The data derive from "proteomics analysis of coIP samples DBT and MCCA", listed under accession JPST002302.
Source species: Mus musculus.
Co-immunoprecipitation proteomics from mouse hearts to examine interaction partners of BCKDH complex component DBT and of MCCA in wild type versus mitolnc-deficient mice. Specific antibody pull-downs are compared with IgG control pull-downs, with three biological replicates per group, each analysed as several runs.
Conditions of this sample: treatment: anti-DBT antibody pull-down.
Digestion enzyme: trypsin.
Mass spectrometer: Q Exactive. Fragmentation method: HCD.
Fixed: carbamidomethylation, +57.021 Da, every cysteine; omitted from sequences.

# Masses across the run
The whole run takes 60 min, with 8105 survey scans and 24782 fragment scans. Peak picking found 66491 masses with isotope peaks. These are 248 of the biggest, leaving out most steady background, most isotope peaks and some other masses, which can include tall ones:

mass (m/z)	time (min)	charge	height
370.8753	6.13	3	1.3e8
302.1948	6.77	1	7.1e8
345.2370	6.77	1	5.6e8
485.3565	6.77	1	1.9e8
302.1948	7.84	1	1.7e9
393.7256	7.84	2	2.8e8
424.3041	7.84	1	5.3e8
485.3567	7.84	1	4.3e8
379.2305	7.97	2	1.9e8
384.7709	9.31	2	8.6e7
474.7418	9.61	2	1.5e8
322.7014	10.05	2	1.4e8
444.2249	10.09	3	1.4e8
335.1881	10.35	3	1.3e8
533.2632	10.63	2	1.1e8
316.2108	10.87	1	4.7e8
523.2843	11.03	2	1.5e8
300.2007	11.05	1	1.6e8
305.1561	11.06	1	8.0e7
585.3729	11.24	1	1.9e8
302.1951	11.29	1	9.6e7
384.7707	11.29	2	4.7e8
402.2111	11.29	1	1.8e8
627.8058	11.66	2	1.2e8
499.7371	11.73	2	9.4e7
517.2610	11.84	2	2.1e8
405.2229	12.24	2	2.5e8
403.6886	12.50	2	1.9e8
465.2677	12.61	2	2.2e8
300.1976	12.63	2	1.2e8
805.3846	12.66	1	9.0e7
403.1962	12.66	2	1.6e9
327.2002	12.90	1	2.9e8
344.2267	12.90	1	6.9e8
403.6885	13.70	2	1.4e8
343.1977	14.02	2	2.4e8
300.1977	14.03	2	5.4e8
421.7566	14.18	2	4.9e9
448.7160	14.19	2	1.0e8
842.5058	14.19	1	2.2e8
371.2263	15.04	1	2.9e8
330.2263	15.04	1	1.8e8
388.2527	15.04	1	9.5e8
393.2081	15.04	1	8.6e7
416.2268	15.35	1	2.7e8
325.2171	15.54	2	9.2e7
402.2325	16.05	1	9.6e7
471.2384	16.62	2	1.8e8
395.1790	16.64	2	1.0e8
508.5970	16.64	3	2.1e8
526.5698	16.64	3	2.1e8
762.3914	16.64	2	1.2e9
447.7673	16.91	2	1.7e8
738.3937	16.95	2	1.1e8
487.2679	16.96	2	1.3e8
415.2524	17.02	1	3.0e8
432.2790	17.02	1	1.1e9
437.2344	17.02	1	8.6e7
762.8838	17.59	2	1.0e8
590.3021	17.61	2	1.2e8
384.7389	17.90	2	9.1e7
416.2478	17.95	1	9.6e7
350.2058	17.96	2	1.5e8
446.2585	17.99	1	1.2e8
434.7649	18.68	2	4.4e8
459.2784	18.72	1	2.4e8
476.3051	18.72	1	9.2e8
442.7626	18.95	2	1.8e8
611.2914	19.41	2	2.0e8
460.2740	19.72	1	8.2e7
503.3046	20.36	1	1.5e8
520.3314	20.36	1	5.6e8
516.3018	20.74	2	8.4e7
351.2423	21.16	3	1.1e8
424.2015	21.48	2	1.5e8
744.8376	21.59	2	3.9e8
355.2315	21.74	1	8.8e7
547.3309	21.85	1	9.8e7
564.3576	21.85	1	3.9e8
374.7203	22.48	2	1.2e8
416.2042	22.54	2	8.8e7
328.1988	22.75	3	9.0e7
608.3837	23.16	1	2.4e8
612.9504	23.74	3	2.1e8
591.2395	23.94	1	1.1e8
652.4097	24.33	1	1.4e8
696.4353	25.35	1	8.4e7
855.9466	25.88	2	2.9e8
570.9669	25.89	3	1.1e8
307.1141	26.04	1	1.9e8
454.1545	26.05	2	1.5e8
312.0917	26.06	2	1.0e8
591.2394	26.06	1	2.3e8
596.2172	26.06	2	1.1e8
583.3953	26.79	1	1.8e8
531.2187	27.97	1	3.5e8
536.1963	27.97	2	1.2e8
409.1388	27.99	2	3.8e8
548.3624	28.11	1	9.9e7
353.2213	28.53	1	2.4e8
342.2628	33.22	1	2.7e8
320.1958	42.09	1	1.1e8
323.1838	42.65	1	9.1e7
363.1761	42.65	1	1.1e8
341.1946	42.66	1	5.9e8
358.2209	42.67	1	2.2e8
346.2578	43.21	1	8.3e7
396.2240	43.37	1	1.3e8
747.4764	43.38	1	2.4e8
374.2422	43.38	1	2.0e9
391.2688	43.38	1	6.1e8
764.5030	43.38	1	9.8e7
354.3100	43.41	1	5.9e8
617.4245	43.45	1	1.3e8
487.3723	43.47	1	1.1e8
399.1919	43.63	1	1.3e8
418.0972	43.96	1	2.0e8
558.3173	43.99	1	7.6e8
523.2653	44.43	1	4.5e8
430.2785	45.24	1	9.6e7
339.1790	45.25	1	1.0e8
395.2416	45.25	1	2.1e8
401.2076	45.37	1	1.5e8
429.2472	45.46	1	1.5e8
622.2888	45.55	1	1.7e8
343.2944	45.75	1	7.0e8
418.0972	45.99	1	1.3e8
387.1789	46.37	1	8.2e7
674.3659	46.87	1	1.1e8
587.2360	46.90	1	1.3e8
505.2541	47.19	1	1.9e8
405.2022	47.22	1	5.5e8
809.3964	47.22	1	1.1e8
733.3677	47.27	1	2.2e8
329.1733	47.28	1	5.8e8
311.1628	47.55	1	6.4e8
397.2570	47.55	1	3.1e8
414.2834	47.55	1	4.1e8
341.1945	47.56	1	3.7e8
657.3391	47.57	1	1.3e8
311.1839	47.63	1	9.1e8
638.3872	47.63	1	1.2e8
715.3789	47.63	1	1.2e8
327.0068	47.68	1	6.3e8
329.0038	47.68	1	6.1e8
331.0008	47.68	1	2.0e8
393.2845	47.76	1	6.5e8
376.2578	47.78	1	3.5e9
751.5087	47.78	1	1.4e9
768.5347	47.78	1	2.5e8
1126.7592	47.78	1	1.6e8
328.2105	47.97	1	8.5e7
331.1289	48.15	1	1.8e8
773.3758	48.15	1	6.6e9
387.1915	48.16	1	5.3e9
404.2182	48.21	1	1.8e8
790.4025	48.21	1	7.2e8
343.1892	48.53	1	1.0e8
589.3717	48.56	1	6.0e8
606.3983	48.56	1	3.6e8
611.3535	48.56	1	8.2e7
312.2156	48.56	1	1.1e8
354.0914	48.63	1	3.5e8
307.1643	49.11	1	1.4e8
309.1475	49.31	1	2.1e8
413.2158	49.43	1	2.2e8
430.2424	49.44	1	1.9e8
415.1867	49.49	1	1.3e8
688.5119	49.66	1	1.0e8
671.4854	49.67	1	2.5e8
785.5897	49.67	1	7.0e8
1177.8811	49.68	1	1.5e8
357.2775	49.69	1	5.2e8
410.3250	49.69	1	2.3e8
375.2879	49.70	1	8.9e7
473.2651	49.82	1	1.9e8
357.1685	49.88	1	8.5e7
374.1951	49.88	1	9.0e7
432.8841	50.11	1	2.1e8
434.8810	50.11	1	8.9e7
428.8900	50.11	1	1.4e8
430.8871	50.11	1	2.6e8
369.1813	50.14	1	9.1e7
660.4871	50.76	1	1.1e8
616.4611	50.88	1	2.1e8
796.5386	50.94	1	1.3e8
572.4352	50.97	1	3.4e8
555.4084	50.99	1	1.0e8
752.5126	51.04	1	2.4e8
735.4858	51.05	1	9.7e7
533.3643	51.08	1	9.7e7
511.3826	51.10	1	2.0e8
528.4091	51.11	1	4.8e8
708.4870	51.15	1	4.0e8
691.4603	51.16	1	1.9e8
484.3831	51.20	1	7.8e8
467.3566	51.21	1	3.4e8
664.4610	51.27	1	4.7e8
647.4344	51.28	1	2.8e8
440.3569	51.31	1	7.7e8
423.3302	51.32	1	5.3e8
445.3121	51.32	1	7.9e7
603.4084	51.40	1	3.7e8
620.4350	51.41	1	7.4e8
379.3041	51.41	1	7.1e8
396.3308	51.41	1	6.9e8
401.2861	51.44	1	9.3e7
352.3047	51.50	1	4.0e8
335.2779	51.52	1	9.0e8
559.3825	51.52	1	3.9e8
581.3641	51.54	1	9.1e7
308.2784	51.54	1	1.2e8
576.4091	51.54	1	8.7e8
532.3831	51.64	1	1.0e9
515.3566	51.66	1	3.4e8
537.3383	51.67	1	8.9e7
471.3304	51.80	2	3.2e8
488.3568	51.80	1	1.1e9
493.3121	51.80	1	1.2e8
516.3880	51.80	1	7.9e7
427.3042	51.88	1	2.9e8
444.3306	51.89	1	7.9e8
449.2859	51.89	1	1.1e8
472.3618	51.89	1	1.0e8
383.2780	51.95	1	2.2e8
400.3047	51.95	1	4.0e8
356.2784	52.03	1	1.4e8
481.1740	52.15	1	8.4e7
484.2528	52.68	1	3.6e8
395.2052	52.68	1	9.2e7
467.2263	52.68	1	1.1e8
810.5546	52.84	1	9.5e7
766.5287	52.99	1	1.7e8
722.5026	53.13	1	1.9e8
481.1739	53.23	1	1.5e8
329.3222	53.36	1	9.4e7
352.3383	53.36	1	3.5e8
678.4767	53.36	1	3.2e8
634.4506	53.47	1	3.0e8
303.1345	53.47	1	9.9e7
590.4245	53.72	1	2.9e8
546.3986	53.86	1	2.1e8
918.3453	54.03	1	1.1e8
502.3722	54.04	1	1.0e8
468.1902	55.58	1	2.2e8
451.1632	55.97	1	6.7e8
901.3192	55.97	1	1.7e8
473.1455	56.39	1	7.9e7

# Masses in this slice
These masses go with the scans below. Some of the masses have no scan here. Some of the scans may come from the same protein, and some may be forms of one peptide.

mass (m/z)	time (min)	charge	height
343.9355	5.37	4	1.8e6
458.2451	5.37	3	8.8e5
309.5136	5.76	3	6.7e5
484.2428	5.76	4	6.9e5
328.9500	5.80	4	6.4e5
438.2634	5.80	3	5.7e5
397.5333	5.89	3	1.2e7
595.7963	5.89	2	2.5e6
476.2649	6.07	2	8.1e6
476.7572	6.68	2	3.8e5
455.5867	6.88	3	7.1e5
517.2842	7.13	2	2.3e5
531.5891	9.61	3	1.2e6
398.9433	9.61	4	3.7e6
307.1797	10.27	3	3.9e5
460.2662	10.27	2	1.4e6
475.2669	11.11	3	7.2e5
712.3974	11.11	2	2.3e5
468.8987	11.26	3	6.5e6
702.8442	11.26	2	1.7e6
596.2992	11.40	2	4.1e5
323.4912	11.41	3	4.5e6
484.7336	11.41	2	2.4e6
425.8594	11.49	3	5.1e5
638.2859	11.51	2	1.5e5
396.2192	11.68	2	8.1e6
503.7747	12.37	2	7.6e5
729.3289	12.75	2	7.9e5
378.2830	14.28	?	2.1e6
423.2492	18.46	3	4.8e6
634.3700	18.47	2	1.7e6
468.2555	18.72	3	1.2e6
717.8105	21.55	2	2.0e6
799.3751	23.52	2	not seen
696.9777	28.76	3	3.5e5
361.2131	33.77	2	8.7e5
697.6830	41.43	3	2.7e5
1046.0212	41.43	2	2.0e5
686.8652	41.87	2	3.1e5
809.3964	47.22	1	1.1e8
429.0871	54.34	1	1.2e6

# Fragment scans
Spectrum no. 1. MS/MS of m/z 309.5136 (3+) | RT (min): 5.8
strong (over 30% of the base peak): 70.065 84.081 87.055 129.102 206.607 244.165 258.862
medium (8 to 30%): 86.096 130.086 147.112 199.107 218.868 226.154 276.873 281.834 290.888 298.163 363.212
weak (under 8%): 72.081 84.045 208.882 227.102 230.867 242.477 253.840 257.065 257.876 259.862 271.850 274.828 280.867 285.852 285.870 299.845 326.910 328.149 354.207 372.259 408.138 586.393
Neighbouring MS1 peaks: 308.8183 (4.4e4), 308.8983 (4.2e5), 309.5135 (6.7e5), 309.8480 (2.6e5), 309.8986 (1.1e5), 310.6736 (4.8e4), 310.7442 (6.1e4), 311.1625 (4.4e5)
Annotated peaks: y(1) +K at 147.112 | y(2) +P at 244.165 | y(3) +K at 372.259 | y(5) +TL at 586.393 | y(1)-H2O at 129.102 | y(1)-NH3 at 130.086 | y(2)-H2O at 226.154 | a(1) at 87.055 | int PET at 328.149 | imm(P) at 70.065 | imm(E-H2O) at 84.045 | imm(K-NH3) at 84.081 | imm(L/I) at 86.096
Likeliest peptide: NPETLKPK
Reliability: 0.99
From: Cytochrome c oxidase assembly protein COX16 homolog, mitochondrial (Cox16, Q9CR63)

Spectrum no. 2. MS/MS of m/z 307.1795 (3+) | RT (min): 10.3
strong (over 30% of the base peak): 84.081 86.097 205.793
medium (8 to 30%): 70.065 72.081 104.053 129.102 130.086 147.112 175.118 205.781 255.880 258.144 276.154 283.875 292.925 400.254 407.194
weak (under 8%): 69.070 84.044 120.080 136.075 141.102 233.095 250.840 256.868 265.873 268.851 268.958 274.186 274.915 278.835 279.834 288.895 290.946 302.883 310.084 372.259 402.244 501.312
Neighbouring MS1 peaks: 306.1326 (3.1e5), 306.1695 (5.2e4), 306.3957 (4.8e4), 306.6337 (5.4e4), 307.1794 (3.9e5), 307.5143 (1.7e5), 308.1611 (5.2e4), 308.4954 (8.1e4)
Annotated peaks: y(1) +K at 147.112 | y(2) +E at 276.154 | y(3) +M at 407.194 | b(4) at 400.254 | y(1)-H2O at 129.102 | y(1)-NH3 at 130.086 | y(2)-H2O at 258.144 | a(4) at 372.259 | imm(E-H2O) at 84.044 | imm(K-NH3) at 84.081 | imm(L/I) at 86.097 | imm(M) at 104.053
Likeliest peptide: KLSAIMEK
Reliability: 0.95
From: Adenylate kinase isoenzyme 1 (Ak1, Q9R0Y5)

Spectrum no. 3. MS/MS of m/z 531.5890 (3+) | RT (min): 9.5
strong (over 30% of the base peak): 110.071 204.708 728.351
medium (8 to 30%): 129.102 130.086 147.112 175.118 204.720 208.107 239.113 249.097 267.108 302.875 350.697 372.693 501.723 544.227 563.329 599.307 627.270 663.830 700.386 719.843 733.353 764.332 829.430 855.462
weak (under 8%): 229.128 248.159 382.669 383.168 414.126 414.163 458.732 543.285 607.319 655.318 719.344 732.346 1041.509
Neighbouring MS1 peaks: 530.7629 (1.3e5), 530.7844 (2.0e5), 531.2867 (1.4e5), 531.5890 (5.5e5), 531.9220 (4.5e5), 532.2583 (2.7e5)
Annotated peaks: y(1) +R at 175.118 | y(5) at 563.329 | y(6) +H at 700.386 | y(6)^2 at 350.697 | y(7) +E at 829.430 | y(9) +PD at 1041.509 | y(10)^2 +R at 599.307 | y(11)^2 +E at 663.830 | y(12)^2 +E at 728.351 | b(2) +HE at 267.108 | b(6) at 764.332 | b(6)^2 at 382.669 | b(9)^2 +EHG at 544.227 | y(2)-NH3 at 229.128 | y(11)-NH3^2 at 655.318 | y(12)-H2O^2 at 719.344 | y(12)-NH3^2 at 719.843 | b(2)-H2O at 249.097 | a(2) at 239.113 | imm(H) at 110.071
Likeliest peptide: HEERPDEHGFIAR
Reliability: 0.99
From: Heat shock protein beta-6 (Hspb6, Q5EBG6)

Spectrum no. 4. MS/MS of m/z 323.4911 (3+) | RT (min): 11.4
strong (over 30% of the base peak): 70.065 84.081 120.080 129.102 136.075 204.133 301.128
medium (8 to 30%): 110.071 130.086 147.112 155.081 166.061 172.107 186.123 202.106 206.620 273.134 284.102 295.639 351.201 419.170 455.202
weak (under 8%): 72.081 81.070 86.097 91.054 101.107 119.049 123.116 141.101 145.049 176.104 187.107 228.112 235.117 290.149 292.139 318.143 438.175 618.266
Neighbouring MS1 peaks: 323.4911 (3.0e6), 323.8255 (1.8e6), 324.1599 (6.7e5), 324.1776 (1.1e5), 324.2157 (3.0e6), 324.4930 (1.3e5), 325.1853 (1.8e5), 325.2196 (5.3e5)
Annotated peaks: y(1) +K at 147.112 | y(2) +G at 204.133 | y(3) +F at 351.201 | y(3)^2 at 176.104 | b(2) +YH at 301.128 | b(4) +PG at 455.202 | b(5) +Y at 618.266 | y(1)-H2O at 129.102 | y(1)-NH3 at 130.086 | y(2)-H2O at 186.123 | y(2)-NH3 at 187.107 | a(2) at 273.134 | int PG at 155.081 | int HP at 235.117 | int HPG at 292.139 | int PGY at 318.143 | imm(P) at 70.065 | imm(K-NH3) at 84.081 | imm(K) at 101.107 | imm(H) at 110.071 | imm(F) at 120.080 | imm(Y) at 136.075
Likeliest peptide: YHPGYFGK
Reliability: 0.99
From: Large ribosomal subunit protein uL15 (Rpl27a, P14115)

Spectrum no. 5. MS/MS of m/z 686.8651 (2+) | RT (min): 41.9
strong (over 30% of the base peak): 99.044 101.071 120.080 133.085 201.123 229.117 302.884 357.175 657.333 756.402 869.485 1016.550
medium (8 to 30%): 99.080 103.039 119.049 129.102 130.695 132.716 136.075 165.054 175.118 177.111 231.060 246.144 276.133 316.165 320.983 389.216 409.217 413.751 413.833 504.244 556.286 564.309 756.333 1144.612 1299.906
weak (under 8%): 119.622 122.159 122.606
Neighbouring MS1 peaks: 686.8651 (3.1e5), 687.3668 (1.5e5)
Annotated peaks: y(1) +R at 175.118 | y(3) +FS at 409.217 | y(4) +F at 556.286 | y(5) +T at 657.333 | y(6) +V at 756.402 | y(7) +L at 869.485 | y(8) +F at 1016.550 | y(9) +Q at 1144.612 | b(2) +DL at 229.117 | b(3) +Q at 357.175 | b(4) +F at 504.244 | a(2) at 201.123 | int QF at 276.133 | int LQF at 389.216 | imm(Q) at 101.071 | imm(F) at 120.080
Likeliest peptide: DLQFLVTFFSR
Reliability: 0.99
From: UPF0598 protein C8orf82 homolog (Q8VE95)

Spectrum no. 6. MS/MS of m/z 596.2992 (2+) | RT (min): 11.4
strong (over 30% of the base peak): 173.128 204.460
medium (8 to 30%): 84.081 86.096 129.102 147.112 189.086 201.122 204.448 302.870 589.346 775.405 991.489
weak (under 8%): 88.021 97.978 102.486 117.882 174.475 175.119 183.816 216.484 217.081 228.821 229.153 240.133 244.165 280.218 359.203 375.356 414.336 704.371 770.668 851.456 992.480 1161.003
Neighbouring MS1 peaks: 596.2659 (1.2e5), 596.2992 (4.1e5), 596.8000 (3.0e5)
Annotated peaks: y(1) +K at 147.112 | y(4) +WQK at 589.346 | y(5) +D at 704.371 | y(6) +A at 775.405 | y(8) +SE at 991.489 | b(2) +SL at 201.122 | y(1)-H2O at 129.102 | a(2) at 173.128 | imm(K-NH3) at 84.081 | imm(L/I) at 86.096
Likeliest peptide: SLSEADWQKK
Reliability: 0.90
From: Methionine-R-sulfoxide reductase B2, mitochondrial (Msrb2, Q78J03)

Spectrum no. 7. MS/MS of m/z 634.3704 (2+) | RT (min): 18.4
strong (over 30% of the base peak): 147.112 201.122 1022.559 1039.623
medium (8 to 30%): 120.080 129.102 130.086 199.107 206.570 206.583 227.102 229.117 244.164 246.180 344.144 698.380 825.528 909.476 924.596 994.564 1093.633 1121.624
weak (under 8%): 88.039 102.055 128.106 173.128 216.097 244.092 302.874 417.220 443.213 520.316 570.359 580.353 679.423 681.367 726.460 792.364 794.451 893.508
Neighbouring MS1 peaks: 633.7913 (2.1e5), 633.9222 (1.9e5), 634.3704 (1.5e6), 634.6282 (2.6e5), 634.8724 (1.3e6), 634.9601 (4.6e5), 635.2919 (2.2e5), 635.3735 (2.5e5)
Annotated peaks: y(1) +K at 147.112 | y(2) +V at 246.180 | y(5) +PNI at 570.359 | y(6) +R at 726.460 | y(7) +V at 825.528 | y(8) +V at 924.596 | y(9) +D at 1039.623 | y(9)^2 at 520.316 | b(2) +DI at 229.117 | b(3) +D at 344.144 | b(4) +V at 443.213 | b(6) +VR at 698.380 | b(8) +PN at 909.476 | b(9) +I at 1022.559 | b(10) +V at 1121.624 | y(1)-H2O at 129.102 | y(1)-NH3 at 130.086 | a(1) at 88.039 | a(2) at 201.122 | a(9) at 994.564 | a(10) at 1093.633
Likeliest peptide: DIDVVRPNIVK
Reliability: 0.99
From: Small ribosomal subunit protein bS6m (Mrps6, P58064)

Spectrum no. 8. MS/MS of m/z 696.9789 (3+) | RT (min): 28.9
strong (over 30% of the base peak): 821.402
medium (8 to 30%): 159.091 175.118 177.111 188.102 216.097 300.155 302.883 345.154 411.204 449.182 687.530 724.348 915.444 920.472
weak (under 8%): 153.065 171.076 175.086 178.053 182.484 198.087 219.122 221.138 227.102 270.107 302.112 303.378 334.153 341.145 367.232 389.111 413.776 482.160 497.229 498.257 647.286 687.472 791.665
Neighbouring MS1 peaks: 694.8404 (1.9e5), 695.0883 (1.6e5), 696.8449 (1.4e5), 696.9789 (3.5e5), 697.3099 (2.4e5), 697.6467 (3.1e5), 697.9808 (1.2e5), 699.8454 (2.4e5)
Annotated peaks: y(1) +R at 175.118 | y(3) +WH at 498.257 | y(5) +PE at 724.348 | y(6) +P at 821.402 | y(6)^2 at 411.204 | y(7) +V at 920.472 | b(2) +NT at 216.097 | b(2)-H2O at 198.087 | b(3)-H2O at 345.154 | a(2) at 188.102 | int PE at 227.102 | int WD at 302.112 | int FW at 334.153 | int FWD at 449.182 | int PPEWH at 647.286 | imm(W) at 159.091
Likeliest peptide: NTFWDVDGSM(+15.99)VPPEWHR
Reliability: 0.90
From: NADH dehydrogenase [ubiquinone] 1 alpha subcomplex subunit 12 (Ndufa12, Q7TMF3)

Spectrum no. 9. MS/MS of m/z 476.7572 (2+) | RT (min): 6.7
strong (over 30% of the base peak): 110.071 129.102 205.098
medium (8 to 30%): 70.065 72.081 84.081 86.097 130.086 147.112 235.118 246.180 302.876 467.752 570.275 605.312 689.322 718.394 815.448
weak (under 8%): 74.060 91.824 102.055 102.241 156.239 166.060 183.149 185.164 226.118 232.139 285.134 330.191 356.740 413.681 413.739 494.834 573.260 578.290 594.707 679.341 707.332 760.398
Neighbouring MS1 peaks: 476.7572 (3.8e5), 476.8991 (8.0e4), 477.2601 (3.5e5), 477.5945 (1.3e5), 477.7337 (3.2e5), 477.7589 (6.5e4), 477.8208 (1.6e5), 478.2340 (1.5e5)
Annotated peaks: y(1) +K at 147.112 | y(2) +V at 246.180 | y(5) +TQ(+0.98)E at 605.312 | y(6) +L at 718.394 | y(7) +P at 815.448 | b(2) +HP at 235.118 | b(5) +LTQ(+0.98) at 578.290 | b(6) +E at 707.332 | y(1)-H2O at 129.102 | y(1)-NH3 at 130.086 | b(3)-H2O at 330.191 | b(6)-H2O at 689.322 | a(6) at 679.341 | prec-H2O^2 at 467.752 | int PLTQ(+0.98)E at 570.275 | imm(P) at 70.065 | imm(V) at 72.081 | imm(T) at 74.060 | imm(K-NH3) at 84.081 | imm(L/I) at 86.097 | imm(E) at 102.055 | imm(H) at 110.071
Likeliest peptide: HPLTQ(+0.98)EVK
Reliability: 0.98
From: Small ribosomal subunit protein bS6m (Mrps6, P58064)

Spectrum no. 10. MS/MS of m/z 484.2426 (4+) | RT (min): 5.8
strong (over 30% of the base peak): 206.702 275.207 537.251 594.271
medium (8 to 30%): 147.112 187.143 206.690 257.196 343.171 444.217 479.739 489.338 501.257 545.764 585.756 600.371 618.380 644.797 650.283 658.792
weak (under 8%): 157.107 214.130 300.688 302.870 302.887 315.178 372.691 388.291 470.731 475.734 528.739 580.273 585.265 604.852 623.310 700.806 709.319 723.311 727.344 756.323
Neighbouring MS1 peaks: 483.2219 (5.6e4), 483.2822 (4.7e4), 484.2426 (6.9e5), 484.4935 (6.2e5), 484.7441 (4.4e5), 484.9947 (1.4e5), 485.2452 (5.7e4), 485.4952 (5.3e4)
Annotated peaks: y(1) +K at 147.112 | y(2) +K at 275.207 | y(3) +I at 388.291 | y(4) +T at 489.338 | y(5) +E at 618.380 | b(2) +RG at 214.130 | b(3) +E at 343.171 | b(4) +T at 444.217 | b(7)^2 +SGR at 372.691 | b(9)^2 +VD at 479.739 | b(10)^2 +D at 537.251 | b(11)^2 +N at 594.271 | b(12)^2 +E at 658.792 | b(13)^2 +E at 723.311 | y(2)-H2O at 257.196 | y(5)-H2O at 600.371 | y(5)-H2O^2 at 300.688 | b(7)-NH3 at 727.344 | b(9)-H2O^2 at 470.731 | b(10)-NH3^2 at 528.739 | b(11)-H2O^2 at 585.265 | b(11)-NH3^2 at 585.756 | b(12)-NH3^2 at 650.283 | a(3) at 315.178
Likeliest peptide: RGETSGRVDDNEETIKK
Reliability: 0.99
From: Adenylate kinase isoenzyme 1 (Ak1, Q9R0Y5)

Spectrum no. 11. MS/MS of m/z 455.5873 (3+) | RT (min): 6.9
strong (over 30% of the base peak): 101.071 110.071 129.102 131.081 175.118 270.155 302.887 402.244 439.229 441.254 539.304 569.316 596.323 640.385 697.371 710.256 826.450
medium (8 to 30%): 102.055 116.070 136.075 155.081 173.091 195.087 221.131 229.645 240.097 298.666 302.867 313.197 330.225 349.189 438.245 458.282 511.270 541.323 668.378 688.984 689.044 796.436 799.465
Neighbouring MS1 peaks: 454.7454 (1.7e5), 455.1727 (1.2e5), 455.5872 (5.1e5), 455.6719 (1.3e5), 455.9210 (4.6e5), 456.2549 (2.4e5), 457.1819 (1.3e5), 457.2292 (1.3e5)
Annotated peaks: y(1) +R at 175.118 | y(4) +GGL at 402.244 | y(5) +H at 539.304 | y(5)^2 at 270.155 | y(6) +G at 596.323 | y(6)^2 at 298.666 | y(7) +T at 697.371 | y(7)^2 at 349.189 | y(8) +V at 796.436 | b(3) +RGV at 313.197 | b(4) +Q at 441.254 | b(4)^2 at 221.131 | b(5) +Q at 569.316 | b(6) +V at 668.378 | b(8) +TG at 826.450 | a(6) at 640.385 | int GH at 195.087 | imm(Q) at 101.071 | imm(H) at 110.071
Likeliest peptide: RGVQQVTGHGGLR
Reliability: 0.99
From: NADH dehydrogenase [ubiquinone] 1 alpha subcomplex subunit 12 (Ndufa12, Q7TMF3)

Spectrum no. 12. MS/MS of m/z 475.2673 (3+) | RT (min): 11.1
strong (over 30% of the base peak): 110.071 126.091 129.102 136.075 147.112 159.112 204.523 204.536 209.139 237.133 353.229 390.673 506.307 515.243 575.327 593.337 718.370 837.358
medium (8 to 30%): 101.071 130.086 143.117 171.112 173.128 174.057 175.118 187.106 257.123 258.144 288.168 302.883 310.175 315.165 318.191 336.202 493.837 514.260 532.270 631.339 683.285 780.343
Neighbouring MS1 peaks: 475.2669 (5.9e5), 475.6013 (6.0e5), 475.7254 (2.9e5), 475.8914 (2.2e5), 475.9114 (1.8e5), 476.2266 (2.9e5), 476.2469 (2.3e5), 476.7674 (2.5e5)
Annotated peaks: y(1) +K at 147.112 | y(4) +QQE at 532.270 | y(5) +V at 631.339 | y(6) +S at 718.370 | b(2) +HV at 237.133 | b(3) +V at 336.202 | b(4) +K(+42.01) at 506.307 | b(5) +S at 593.337 | y(1)-H2O at 129.102 | y(1)-NH3 at 130.086 | y(2)-H2O at 258.144 | y(4)-H2O at 514.260 | y(4)-NH3 at 515.243 | b(3)-H2O at 318.191 | b(5)-H2O at 575.327 | b(5)-H2O^2 at 288.168 | a(2) at 209.139 | int SV-CO at 159.112 | int SV at 187.106 | int QQ at 257.123 | int SVQ at 315.165 | imm(Q) at 101.071 | imm(H) at 110.071 | imm(K(ac)-NH3) at 126.091 | imm(K(ac)) at 143.117
Likeliest peptide: HVVK(+42.01)SISVQQEK
Reliability: 0.99
From: ATP synthase peripheral stalk subunit b, mitochondrial (Atp5pb, Q9CQQ7)

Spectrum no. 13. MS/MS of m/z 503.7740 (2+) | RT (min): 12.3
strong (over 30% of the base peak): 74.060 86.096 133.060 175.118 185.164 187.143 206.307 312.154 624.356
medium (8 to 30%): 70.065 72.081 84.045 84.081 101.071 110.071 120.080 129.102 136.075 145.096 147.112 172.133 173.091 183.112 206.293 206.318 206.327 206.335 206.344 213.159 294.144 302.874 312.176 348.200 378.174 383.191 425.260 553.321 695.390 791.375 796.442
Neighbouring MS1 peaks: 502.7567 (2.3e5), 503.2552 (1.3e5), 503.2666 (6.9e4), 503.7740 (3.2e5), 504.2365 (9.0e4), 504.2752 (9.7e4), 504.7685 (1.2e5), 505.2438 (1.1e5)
Annotated peaks: y(1) +R at 175.118 | y(2) +H at 312.176 | y(3) +L at 425.260 | y(4) +Q at 553.321 | y(5) +A at 624.356 | y(6) +A at 695.390 | y(6)^2 at 348.200 | y(7) +T at 796.442 | b(3) +(-17.03)-QVT at 312.154 | b(4) +A at 383.191 | b(3)-H2O at 294.144 | a(1) at 84.045 | a(2) at 183.112 | int TA-CO at 145.096 | int TA at 173.091 | imm(V) at 72.081 | imm(T) at 74.060 | imm(L/I) at 86.096 | imm(Q) at 101.071 | imm(H) at 110.071
Likeliest peptide: (-17.03)-QVTAAQLHR
Reliability: 0.99
From: Large ribosomal subunit protein uL13m (Mrpl13, Q9D1P0)

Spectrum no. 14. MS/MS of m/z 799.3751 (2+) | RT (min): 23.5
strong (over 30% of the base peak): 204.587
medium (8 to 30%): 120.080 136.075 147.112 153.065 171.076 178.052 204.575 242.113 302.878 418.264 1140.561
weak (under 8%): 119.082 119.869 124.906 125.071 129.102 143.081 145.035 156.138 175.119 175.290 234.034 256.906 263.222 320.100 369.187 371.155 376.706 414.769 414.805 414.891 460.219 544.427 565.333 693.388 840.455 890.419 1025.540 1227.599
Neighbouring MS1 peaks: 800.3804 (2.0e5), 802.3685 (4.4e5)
Annotated peaks: y(1) +K at 147.112 | y(4) +TGI at 418.264 | y(5) +F at 565.333 | y(6) +Q at 693.388 | y(7) +F at 840.455 | y(9) +GQ at 1025.540 | y(10) +D at 1140.561 | y(11) +S at 1227.599 | b(2) +(+42.01)-AG at 171.076 | b(3) +A at 242.113 | b(4) +E at 371.155 | y(1)-H2O at 129.102 | b(2)-H2O at 153.065 | a(2) at 143.081 | imm(F) at 120.080
Likeliest peptide: (+42.01)-AGAESDGQFQFTGIK
Reliability: 0.99
From: ATP synthase F(0) complex subunit k, mitochondrial (Atp5mk, Q78IK2)

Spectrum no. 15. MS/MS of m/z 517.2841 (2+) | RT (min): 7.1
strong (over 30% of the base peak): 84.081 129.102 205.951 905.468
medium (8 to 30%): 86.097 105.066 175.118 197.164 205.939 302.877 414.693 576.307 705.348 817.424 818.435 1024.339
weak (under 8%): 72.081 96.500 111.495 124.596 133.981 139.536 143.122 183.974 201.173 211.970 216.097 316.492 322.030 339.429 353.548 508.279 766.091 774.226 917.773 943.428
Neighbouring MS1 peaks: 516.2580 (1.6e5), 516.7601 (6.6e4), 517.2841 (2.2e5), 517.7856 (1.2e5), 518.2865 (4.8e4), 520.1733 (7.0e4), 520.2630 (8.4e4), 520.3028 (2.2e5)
Annotated peaks: y(1) +R at 175.118 | y(5) at 576.307 | y(6) +E at 705.348 | y(7) +L at 818.435 | y(8) +S at 905.468 | prec-H2O^2 at 508.279 | imm(K-NH3) at 84.081 | imm(L/I) at 86.097
Likeliest peptide: KSLESINSR
Reliability: 0.95
From: Large ribosomal subunit protein eL30 (Rpl30, P62889)

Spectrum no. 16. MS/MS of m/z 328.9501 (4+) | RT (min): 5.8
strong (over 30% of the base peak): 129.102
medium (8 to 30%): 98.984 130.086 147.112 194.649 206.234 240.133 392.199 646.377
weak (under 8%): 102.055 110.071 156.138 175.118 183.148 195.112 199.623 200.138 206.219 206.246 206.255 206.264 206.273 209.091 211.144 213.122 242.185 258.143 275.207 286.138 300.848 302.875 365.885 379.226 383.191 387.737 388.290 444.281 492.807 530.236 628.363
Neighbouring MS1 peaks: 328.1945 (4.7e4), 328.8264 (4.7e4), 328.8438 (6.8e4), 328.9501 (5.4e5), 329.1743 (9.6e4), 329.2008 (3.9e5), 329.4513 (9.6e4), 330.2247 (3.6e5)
Annotated peaks: y(1) +K at 147.112 | y(2) +K at 275.207 | y(3) +L at 388.290 | y(3)^2 at 194.649 | y(5) +EE at 646.377 | y(6)^2 +K at 387.737 | y(7)^2 +I at 444.281 | y(8)^2 +P at 492.807 | b(2) +AK at 200.138 | y(1)-H2O at 129.102 | y(1)-NH3 at 130.086 | y(5)-H2O at 628.363 | y(6)-NH3^2 at 379.226 | imm(E) at 102.055
Likeliest peptide: AKEPIKEELKK
Reliability: 0.99
From: Isoform 2 of Aspartyl/asparaginyl beta-hydroxylase (Asph, Q8BSY0-2) (or a close relative)

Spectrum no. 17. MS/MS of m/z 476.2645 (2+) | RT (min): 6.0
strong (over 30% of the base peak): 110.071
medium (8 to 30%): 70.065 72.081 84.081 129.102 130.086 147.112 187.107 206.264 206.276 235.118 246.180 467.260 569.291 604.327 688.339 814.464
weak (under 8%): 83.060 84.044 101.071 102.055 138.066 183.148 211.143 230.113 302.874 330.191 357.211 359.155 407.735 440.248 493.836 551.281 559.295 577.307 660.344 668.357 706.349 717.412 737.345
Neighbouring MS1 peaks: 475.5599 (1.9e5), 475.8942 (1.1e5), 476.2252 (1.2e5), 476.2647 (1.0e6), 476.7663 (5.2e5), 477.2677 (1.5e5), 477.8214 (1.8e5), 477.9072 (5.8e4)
Relative to scan 9, this peptide measures about 0.99 Da lighter. Shared peaks include that scan's b(2), y(1) and y(2). Shifted by that mass: that scan's b(5) to 577.307, b(6) to 706.349, y(5) to 604.327, y(6) to 717.412, y(7) to 814.464.
Annotated peaks: y(1) +K at 147.112 | y(2) +V at 246.180 | y(5) +TQE at 604.327 | y(6) +L at 717.412 | y(7) +P at 814.464 | y(7)^2 at 407.735 | b(2) +HP at 235.118 | b(5) +LTQ at 577.307 | b(6) +E at 706.349 | y(1)-H2O at 129.102 | y(1)-NH3 at 130.086 | y(3)-H2O at 357.211 | b(3)-H2O at 330.191 | b(5)-H2O at 559.295 | b(6)-H2O at 688.339 | prec-H2O^2 at 467.260 | int PL-CO at 183.148 | int PL at 211.143 | int TQ at 230.113 | int TQE at 359.155 | int PLTQ at 440.248 | int PLTQE at 569.291 | int PLTQEV at 668.357 | imm(P) at 70.065 | imm(V) at 72.081 | imm(E-H2O) at 84.044 | imm(K-NH3) at 84.081 | imm(Q) at 101.071 | imm(E) at 102.055 | imm(H) at 110.071
Likeliest peptide: HPLTQEVK
Reliability: 0.99
From: Small ribosomal subunit protein bS6m (Mrps6, P58064)

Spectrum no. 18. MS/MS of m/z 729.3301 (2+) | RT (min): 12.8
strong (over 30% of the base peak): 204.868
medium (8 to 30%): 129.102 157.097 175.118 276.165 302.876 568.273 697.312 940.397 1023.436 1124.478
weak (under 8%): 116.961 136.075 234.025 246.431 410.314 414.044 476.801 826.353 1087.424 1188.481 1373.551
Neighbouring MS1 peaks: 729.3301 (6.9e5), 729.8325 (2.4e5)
Annotated peaks: y(1) +R at 175.118 | y(2) +T at 276.165 | y(4) +YE at 568.273 | y(5) +E at 697.312 | y(6) +E at 826.353 | y(7) +N at 940.397 | y(8) +M(+15.99) at 1087.424 | y(9) +T at 1188.481 | b(2) +GV at 157.097 | y(8)-CH4SO at 1023.436 | y(9)-CH4SO at 1124.478 | a(2) at 129.102 | imm(Y) at 136.075
Likeliest peptide: GVITM(+15.99)NEEYETR
Reliability: 0.99
From: Phosphatidylglycerophosphatase and protein-tyrosine phosphatase 1 (Ptpmt1, Q66GT5)

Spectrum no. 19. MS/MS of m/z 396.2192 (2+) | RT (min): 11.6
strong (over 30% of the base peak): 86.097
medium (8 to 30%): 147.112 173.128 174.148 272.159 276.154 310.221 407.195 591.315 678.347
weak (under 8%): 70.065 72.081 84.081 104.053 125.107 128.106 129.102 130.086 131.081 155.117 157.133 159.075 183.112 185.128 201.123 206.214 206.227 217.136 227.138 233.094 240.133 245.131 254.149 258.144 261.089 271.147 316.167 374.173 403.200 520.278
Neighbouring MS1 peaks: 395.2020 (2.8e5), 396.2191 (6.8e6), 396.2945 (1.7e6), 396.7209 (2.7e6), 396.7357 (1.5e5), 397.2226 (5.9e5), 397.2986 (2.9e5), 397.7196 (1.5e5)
Against scan 2, this peptide measures about 128.09 Da lighter. Shared peaks include scan 2's y(1), y(2) and y(3). Moved by the same mass: that scan's b(4) to 272.159 (b(3) here).
Annotated peaks: y(1) +K at 147.112 | y(2) +E at 276.154 | y(3) +M at 407.195 | y(4) +I at 520.278 | y(5) +A at 591.315 | y(6) +S at 678.347 | b(2) +LS at 201.123 | b(3) +A at 272.159 | y(1)-H2O at 129.102 | y(1)-NH3 at 130.086 | y(2)-H2O at 258.144 | b(2)-H2O at 183.112 | b(3)-H2O at 254.149 | a(2) at 173.128 | int SA-CO at 131.081 | int AI-CO at 157.133 | int SA at 159.075 | int AI at 185.128 | int IM-CO at 217.136 | int ME-CO at 233.094 | int IM at 245.131 | int ME at 261.089 | int AIM at 316.167 | int IME at 374.173 | int SAIM at 403.200 | imm(K-NH3) at 84.081 | imm(L/I) at 86.097 | imm(M) at 104.053
Likeliest peptide: LSAIMEK
Reliability: 0.99
From: Adenylate kinase isoenzyme 1 (Ak1, Q9R0Y5)

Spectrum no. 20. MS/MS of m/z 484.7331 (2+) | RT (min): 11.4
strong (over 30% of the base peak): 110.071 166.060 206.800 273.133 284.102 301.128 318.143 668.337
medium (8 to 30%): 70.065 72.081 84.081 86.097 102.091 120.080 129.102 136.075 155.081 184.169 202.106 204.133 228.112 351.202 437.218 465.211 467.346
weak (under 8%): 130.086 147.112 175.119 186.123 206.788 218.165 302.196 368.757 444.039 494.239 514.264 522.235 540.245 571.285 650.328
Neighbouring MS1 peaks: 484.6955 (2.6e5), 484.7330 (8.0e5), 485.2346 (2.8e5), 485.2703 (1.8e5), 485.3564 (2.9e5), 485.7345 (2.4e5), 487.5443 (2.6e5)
The same neutral mass as scan 4, at another charge and at about the same time. The peaks in common include that scan's b(2), y(1), y(2) and y(3).
Annotated peaks: y(1) +K at 147.112 | y(2) +G at 204.133 | y(3) +F at 351.202 | y(4) +Y at 514.264 | y(5) +G at 571.285 | y(6) +P at 668.337 | b(2) +YH at 301.128 | y(1)-H2O at 129.102 | y(1)-NH3 at 130.086 | y(2)-H2O at 186.123 | a(2) at 273.133 | int PG at 155.081 | int PGY at 318.143 | int PGYF at 465.211 | int PGYFG at 522.235 | imm(P) at 70.065 | imm(K-NH3) at 84.081 | imm(H) at 110.071 | imm(F) at 120.080 | imm(Y) at 136.075
Likeliest peptide: YHPGYFGK
Reliability: 0.99
From: Large ribosomal subunit protein uL15 (Rpl27a, P14115)

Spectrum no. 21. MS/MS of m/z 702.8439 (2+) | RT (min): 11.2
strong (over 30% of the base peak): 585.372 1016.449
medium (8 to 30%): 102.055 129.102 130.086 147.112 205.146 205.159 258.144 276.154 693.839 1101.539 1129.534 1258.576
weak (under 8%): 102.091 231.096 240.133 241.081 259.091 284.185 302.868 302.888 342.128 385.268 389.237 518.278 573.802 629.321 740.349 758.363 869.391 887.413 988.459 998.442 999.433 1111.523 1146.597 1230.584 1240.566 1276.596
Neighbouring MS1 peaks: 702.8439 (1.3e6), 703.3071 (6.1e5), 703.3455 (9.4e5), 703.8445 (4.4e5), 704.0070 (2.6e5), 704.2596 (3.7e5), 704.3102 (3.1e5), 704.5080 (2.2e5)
Annotated peaks: y(1) +K at 147.112 | y(2) +E at 276.154 | y(3) +L at 389.237 | y(4) +E at 518.278 | y(9) at 1146.597 | y(9)^2 at 573.802 | b(2) +EE at 259.091 | b(5) +TLR at 629.321 | b(6) +E at 758.363 | b(7) +E at 887.413 | b(8) +E at 1016.449 | b(9) +L at 1129.534 | b(10) +E at 1258.576 | y(1)-H2O at 129.102 | y(1)-NH3 at 130.086 | y(2)-H2O at 258.144 | b(2)-H2O at 241.081 | b(3)-H2O at 342.128 | b(6)-H2O at 740.349 | b(7)-H2O at 869.391 | b(8)-H2O at 998.442 | b(9)-H2O at 1111.523 | b(10)-H2O at 1240.566 | a(1) at 102.055 | a(2) at 231.096 | a(8) at 988.459 | a(9) at 1101.539 | a(10) at 1230.584 | prec-H2O^2 at 693.839
Likeliest peptide: EETLREEELEK
Reliability: 0.99
From: Small ribosomal subunit protein mS25 (Mrps25, Q9D125)

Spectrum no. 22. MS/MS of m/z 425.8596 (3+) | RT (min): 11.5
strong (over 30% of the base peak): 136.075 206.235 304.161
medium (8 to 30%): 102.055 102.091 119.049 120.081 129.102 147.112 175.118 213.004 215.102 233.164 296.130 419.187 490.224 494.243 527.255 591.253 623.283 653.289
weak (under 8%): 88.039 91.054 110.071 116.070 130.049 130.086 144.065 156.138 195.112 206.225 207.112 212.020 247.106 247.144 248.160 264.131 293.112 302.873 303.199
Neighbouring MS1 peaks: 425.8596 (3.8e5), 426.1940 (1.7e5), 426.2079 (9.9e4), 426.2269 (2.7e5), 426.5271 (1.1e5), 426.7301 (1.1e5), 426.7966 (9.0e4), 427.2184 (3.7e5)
Annotated peaks: y(1) +R at 175.118 | y(2) +E at 304.161 | y(3) +D at 419.187 | y(4) +A at 490.224 | y(5) +Y at 653.289 | b(4) at 494.243 | b(5) +E at 623.283 | int YE at 293.112 | imm(D) at 88.039 | imm(E) at 102.055 | imm(Y) at 136.075
Likeliest peptide: KMAYEYADER
Reliability: 0.99
From: Small ribosomal subunit protein uS14m (Mrps14, Q9CR88)

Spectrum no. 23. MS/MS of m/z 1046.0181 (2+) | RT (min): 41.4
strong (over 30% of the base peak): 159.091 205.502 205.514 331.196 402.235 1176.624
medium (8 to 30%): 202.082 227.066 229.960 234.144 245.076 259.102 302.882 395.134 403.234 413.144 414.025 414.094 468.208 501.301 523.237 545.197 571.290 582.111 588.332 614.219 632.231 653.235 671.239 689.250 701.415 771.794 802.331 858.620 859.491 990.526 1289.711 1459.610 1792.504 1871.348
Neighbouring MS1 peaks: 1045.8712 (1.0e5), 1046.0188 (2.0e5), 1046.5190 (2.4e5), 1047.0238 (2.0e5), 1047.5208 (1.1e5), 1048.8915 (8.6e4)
Annotated peaks: y(2) +SK at 234.144 | y(3) +P at 331.196 | y(4) +A at 402.235 | y(5) +V at 501.301 | y(6) +S at 588.332 | y(7) +L at 701.415 | y(9) +SA at 859.491 | y(10) +M at 990.526 | y(12) +SV at 1176.624 | y(13) +I at 1289.711 | b(2) +(+42.01)-DS at 245.076 | b(4) +WN at 545.197 | b(5) +S at 632.231 | b(6) +G at 689.250 | b(7) +I at 802.331 | b(2)-H2O at 227.066 | b(3)-H2O at 413.144 | b(5)-H2O at 614.219 | b(6)-H2O at 671.239 | int NS at 202.082 | int NSG at 259.102 | imm(W) at 159.091
Likeliest peptide: (+42.01)-DSWNSGIISVMSALSVAPSK
Reliability: 0.90
From: MICOS complex subunit MIC13 (Micos13, Q8R404)

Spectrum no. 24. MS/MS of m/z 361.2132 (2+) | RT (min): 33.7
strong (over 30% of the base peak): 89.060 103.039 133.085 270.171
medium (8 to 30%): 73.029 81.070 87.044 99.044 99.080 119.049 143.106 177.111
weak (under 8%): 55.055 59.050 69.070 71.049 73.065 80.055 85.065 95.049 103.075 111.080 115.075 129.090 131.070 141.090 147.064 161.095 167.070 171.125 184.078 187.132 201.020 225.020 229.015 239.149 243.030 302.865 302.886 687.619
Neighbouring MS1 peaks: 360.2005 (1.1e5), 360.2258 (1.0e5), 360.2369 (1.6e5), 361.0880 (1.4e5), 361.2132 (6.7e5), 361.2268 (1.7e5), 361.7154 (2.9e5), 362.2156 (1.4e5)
Annotated peaks: nothing assigned
Likeliest peptide: no peptide assigned

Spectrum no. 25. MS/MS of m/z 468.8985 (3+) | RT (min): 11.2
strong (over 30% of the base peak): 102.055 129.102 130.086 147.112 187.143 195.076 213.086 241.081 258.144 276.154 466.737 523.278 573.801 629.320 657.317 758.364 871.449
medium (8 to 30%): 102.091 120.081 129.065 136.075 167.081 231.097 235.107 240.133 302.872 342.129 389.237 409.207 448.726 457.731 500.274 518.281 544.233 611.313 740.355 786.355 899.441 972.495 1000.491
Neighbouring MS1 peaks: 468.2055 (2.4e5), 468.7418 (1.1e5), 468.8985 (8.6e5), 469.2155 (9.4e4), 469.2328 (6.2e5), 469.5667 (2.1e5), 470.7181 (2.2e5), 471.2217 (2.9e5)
Same neutral mass as scan 21, at another charge and at about the same time. Shared peaks include scan 21's b(5), b(6), y(1), y(2), y(3), y(4) and y(9)^2.
Annotated peaks: y(1) +K at 147.112 | y(2) +E at 276.154 | y(3) +L at 389.237 | y(4) +E at 518.281 | y(7)^2 +REE at 466.737 | y(8)^2 +L at 523.278 | y(9)^2 +T at 573.801 | b(5) at 629.320 | b(6) +E at 758.364 | y(1)-H2O at 129.102 | y(1)-NH3 at 130.086 | y(2)-H2O at 258.144 | y(4)-H2O at 500.274 | y(7)-H2O^2 at 457.731 | b(2)-H2O at 241.081 | b(3)-H2O at 342.129 | b(5)-H2O at 611.313 | b(6)-H2O at 740.355 | a(1) at 102.055 | a(2) at 231.097 | int REEE at 544.233
Likeliest peptide: EETLREEELEK
Reliability: 0.99
From: Small ribosomal subunit protein mS25 (Mrps25, Q9D125)

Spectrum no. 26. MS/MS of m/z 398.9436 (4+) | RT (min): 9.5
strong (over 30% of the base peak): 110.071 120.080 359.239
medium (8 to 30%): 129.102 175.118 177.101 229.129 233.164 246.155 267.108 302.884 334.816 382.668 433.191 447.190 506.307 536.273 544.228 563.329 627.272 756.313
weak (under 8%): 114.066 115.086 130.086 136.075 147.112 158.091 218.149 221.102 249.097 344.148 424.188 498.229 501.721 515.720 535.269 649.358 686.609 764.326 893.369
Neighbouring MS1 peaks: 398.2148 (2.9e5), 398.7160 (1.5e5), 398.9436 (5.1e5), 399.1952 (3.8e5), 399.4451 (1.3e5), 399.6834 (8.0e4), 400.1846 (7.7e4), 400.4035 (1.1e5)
Same neutral mass as scan 3, in a different charge state and at about the same time. Shared peaks include that scan's b(2), b(6), b(6)^2, b(9)^2, y(1) and y(5).
Annotated peaks: y(1) +R at 175.118 | y(2) +A at 246.155 | y(3) +I at 359.239 | y(4) +F at 506.307 | y(5) +G at 563.329 | b(2) +HE at 267.108 | b(6) at 764.326 | b(6)^2 at 382.668 | b(7) +E at 893.369 | b(7)^2 at 447.190 | b(8)^2 +H at 515.720 | b(8)^3 at 344.148 | b(9)^2 +G at 544.228 | y(1)-NH3 at 158.091 | y(2)-NH3 at 229.129 | b(2)-H2O at 249.097 | int ERPD at 498.229 | imm(H) at 110.071 | imm(F) at 120.080
Likeliest peptide: HEERPDEHGFIAR
Reliability: 0.99
From: Heat shock protein beta-6 (Hspb6, Q5EBG6)

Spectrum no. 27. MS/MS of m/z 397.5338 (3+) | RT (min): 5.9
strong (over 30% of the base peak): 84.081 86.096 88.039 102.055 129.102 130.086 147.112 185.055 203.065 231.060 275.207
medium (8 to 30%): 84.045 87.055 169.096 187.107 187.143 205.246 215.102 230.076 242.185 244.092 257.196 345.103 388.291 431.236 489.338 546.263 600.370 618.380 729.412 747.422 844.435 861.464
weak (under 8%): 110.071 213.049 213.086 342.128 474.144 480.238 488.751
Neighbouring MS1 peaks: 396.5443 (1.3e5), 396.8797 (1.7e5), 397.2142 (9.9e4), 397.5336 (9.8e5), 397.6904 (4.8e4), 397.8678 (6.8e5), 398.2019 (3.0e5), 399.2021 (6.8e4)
Compared with scan 10, this peptide measures about 743.36 Da lighter. The peaks in common include that scan's y(1), y(2), y(3), y(4) and y(5).
Annotated peaks: y(1) +K at 147.112 | y(2) +K at 275.207 | y(3) +I at 388.291 | y(4) +T at 489.338 | y(5) +E at 618.380 | y(6) +E at 747.422 | y(7) +N at 861.464 | y(7)^2 at 431.236 | y(8)^2 +D at 488.751 | y(9)^2 +D at 546.263 | b(2) +VD at 215.102 | y(1)-H2O at 129.102 | y(1)-NH3 at 130.086 | y(2)-H2O at 257.196 | y(5)-H2O at 600.370 | y(6)-H2O at 729.412 | y(7)-NH3 at 844.435 | y(8)-NH3^2 at 480.238 | a(2) at 187.107 | int DDN at 345.103 | int DDNE at 474.144 | imm(E-H2O) at 84.045 | imm(K-NH3) at 84.081 | imm(L/I) at 86.096 | imm(N) at 87.055 | imm(D) at 88.039 | imm(E) at 102.055
Likeliest peptide: VDDNEETIKK
Reliability: 0.99
From: Adenylate kinase isoenzyme 1 (Ak1, Q9R0Y5)

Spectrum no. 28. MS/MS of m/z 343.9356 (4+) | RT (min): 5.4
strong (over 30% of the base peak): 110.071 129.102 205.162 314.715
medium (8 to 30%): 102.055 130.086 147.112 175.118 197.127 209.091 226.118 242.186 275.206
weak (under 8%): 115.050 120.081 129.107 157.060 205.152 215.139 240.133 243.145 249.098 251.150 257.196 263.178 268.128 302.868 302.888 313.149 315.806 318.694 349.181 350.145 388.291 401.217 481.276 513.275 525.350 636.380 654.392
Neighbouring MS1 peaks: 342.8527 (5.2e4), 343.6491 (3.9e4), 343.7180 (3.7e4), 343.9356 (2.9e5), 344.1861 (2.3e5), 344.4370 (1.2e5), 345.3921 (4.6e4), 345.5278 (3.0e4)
Annotated peaks: y(1) +K at 147.112 | y(2) +K at 275.206 | y(3) +I at 388.291 | y(4) +H at 525.350 | y(4)^2 at 263.178 | y(5) +E at 654.392 | y(6)^2 +M(+15.99) at 401.217 | y(1)-H2O at 129.102 | y(1)-NH3 at 130.086 | y(2)-H2O at 257.196 | y(5)-H2O at 636.380 | y(5)-H2O^2 at 318.694 | y(8)-H2O^2 at 513.275 | b(3)-NH3 at 313.149 | imm(E) at 102.055 | imm(H) at 110.071
Likeliest peptide: SNKEIM(+15.99)EHIKK
Reliability: 0.99
From: Small ribosomal subunit protein mS25 (Mrps25, Q9D125)

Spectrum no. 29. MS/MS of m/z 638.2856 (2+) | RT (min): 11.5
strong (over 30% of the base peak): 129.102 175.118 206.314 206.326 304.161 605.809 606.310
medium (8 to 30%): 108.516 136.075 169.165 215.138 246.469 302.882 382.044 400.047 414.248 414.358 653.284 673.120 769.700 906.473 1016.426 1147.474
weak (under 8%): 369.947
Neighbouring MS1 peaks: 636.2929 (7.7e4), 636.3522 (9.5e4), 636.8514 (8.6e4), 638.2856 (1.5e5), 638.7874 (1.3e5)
The same neutral mass as scan 22, in a different charge state and at about the same time. Shared peaks include that scan's y(1), y(2) and y(5).
Annotated peaks: y(1) +R at 175.118 | y(2) +E at 304.161 | y(5) +YAD at 653.284 | y(8) +AYE at 1016.426 | y(9) +M at 1147.474 | imm(Y) at 136.075
Likeliest peptide: KMAYEYADER
Reliability: 0.99
From: Small ribosomal subunit protein uS14m (Mrps14, Q9CR88)

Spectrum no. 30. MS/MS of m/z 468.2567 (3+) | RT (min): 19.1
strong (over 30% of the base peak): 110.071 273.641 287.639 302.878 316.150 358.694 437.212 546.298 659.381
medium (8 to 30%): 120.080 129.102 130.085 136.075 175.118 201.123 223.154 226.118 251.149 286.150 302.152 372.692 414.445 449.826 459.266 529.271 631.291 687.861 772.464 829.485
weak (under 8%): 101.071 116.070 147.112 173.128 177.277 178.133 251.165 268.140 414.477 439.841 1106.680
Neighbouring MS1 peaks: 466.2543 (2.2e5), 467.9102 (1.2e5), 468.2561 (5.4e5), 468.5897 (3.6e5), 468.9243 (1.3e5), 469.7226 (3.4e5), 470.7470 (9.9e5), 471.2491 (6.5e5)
Annotated peaks: y(1) +R at 175.118 | y(4) +GVQ at 459.266 | y(5) +S at 546.298 | y(6) +L at 659.381 | y(7) +L at 772.464 | y(8) +G at 829.485 | b(2) +HL at 251.149 | b(4) +AD at 437.212 | b(5)^2 +H at 287.639 | b(6) +G at 631.291 | b(6)^2 at 316.150 | b(7)^2 +L at 372.692 | y(2)-NH3 at 286.150 | y(5)-NH3 at 529.271 | a(2) at 223.154 | int LS-CO at 173.128 | int LS at 201.123 | imm(Q) at 101.071 | imm(H) at 110.071
Likeliest peptide: HLADHGLLSGVQR
Reliability: 0.99
From: Small ribosomal subunit protein uS14m (Mrps14, Q9CR88)

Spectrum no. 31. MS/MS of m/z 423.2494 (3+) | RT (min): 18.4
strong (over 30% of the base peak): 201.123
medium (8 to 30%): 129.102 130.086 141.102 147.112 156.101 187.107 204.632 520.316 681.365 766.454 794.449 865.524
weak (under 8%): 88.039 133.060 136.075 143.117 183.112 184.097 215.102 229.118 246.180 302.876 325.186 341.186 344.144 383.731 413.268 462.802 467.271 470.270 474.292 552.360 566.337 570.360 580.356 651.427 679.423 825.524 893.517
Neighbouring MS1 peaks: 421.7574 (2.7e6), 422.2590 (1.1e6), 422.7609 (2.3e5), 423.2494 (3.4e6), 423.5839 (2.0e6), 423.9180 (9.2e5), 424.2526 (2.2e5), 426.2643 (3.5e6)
The same neutral mass as scan 7, at another charge and at about the same time. The peaks in common include that scan's b(2), b(3), y(1), y(2), y(5), y(7) and y(9)^2.
Annotated peaks: y(1) +K at 147.112 | y(2) +V at 246.180 | y(5) +PNI at 570.360 | y(7) +VR at 825.524 | y(7)^2 at 413.268 | y(8)^2 +V at 462.802 | y(9)^2 +D at 520.316 | b(2) +DI at 229.118 | b(3) +D at 344.144 | y(1)-H2O at 129.102 | y(1)-NH3 at 130.086 | a(1) at 88.039 | a(2) at 201.123 | int DV-CO at 187.107 | int DV at 215.102 | int PNI at 325.186 | int VRPN at 467.271 | int DVVR at 470.270
Likeliest peptide: DIDVVRPNIVK
Reliability: 0.99
From: Small ribosomal subunit protein bS6m (Mrps6, P58064)

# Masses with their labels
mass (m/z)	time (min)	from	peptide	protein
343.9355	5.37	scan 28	SNKEIM(+15.99)EHIKK	Mrps25
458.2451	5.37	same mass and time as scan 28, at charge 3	SNKEIM(+15.99)EHIKK	Mrps25
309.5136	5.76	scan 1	NPETLKPK	Cox16
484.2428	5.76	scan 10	RGETSGRVDDNEETIKK	Ak1
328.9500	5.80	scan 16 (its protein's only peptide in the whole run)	AKEPIKEELKK	Asph (or a close relative) (rests on one peptide)
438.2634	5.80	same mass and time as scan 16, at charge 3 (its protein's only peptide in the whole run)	AKEPIKEELKK	Asph (or a close relative) (rests on one peptide)
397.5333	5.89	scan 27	VDDNEETIKK	Ak1
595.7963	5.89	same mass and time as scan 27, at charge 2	VDDNEETIKK	Ak1
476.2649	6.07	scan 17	HPLTQEVK	Mrps6
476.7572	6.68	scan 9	HPLTQ(+0.98)EVK	Mrps6
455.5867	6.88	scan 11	RGVQQVTGHGGLR	Ndufa12
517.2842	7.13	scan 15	KSLESINSR	Rpl30
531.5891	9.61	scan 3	HEERPDEHGFIAR	Hspb6
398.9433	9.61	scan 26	HEERPDEHGFIAR	Hspb6
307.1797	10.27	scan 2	KLSAIMEK	Ak1
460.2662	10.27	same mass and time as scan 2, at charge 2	KLSAIMEK	Ak1
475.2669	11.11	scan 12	HVVK(+42.01)SISVQQEK	Atp5pb
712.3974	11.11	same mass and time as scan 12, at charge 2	HVVK(+42.01)SISVQQEK	Atp5pb
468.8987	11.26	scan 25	EETLREEELEK	Mrps25
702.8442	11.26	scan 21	EETLREEELEK	Mrps25
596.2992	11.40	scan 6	SLSEADWQKK	Msrb2
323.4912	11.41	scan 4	YHPGYFGK	Rpl27a
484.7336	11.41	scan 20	YHPGYFGK	Rpl27a
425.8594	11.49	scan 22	KMAYEYADER	Mrps14
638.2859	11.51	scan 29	KMAYEYADER	Mrps14
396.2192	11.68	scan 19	LSAIMEK	Ak1
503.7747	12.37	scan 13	(-17.03)-QVTAAQLHR	Mrpl13
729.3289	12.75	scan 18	GVITM(+15.99)NEEYETR	Ptpmt1
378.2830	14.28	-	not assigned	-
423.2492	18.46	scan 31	DIDVVRPNIVK	Mrps6
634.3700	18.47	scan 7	DIDVVRPNIVK	Mrps6
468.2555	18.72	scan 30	HLADHGLLSGVQR	Mrps14
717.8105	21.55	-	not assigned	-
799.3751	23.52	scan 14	(+42.01)-AGAESDGQFQFTGIK	Atp5mk
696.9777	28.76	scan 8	NTFWDVDGSM(+15.99)VPPEWHR	Ndufa12
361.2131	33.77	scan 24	not assigned	-
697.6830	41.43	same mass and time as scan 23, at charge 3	(+42.01)-DSWNSGIISVMSALSVAPSK	Micos13
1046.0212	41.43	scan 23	(+42.01)-DSWNSGIISVMSALSVAPSK	Micos13
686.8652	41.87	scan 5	DLQFLVTFFSR	UPF0598 protein C8orf82 homolog (Q8VE95)
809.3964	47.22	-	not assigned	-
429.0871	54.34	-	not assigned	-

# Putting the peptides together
- Scans 2, 10, 19 and 27: 4 peptides of Adenylate kinase isoenzyme 1 (Ak1, Q9R0Y5). These scans cover residues 56-63 and 132-148 of its 194 residues.
- Scans 7, 9, 17 and 31: 2 peptides of Small ribosomal subunit protein bS6m (Mrps6, P58064). These scans cover residues 85-103 of its 125 residues.
- Scans 8 and 11: 2 peptides of NADH dehydrogenase [ubiquinone] 1 alpha subcomplex subunit 12 (Ndufa12, Q7TMF3). These scans cover residues 9-21 and 72-88 of its 145 residues.
- Scans 21, 25 and 28: 2 peptides of Small ribosomal subunit protein mS25 (Mrps25, Q9D125). These scans cover residues 94-104 and 110-120 of its 171 residues.
- Scans 22, 29 and 30: 2 peptides of Small ribosomal subunit protein uS14m (Mrps14, Q9CR88). These scans cover residues 42-51 and 113-125 of its 128 residues.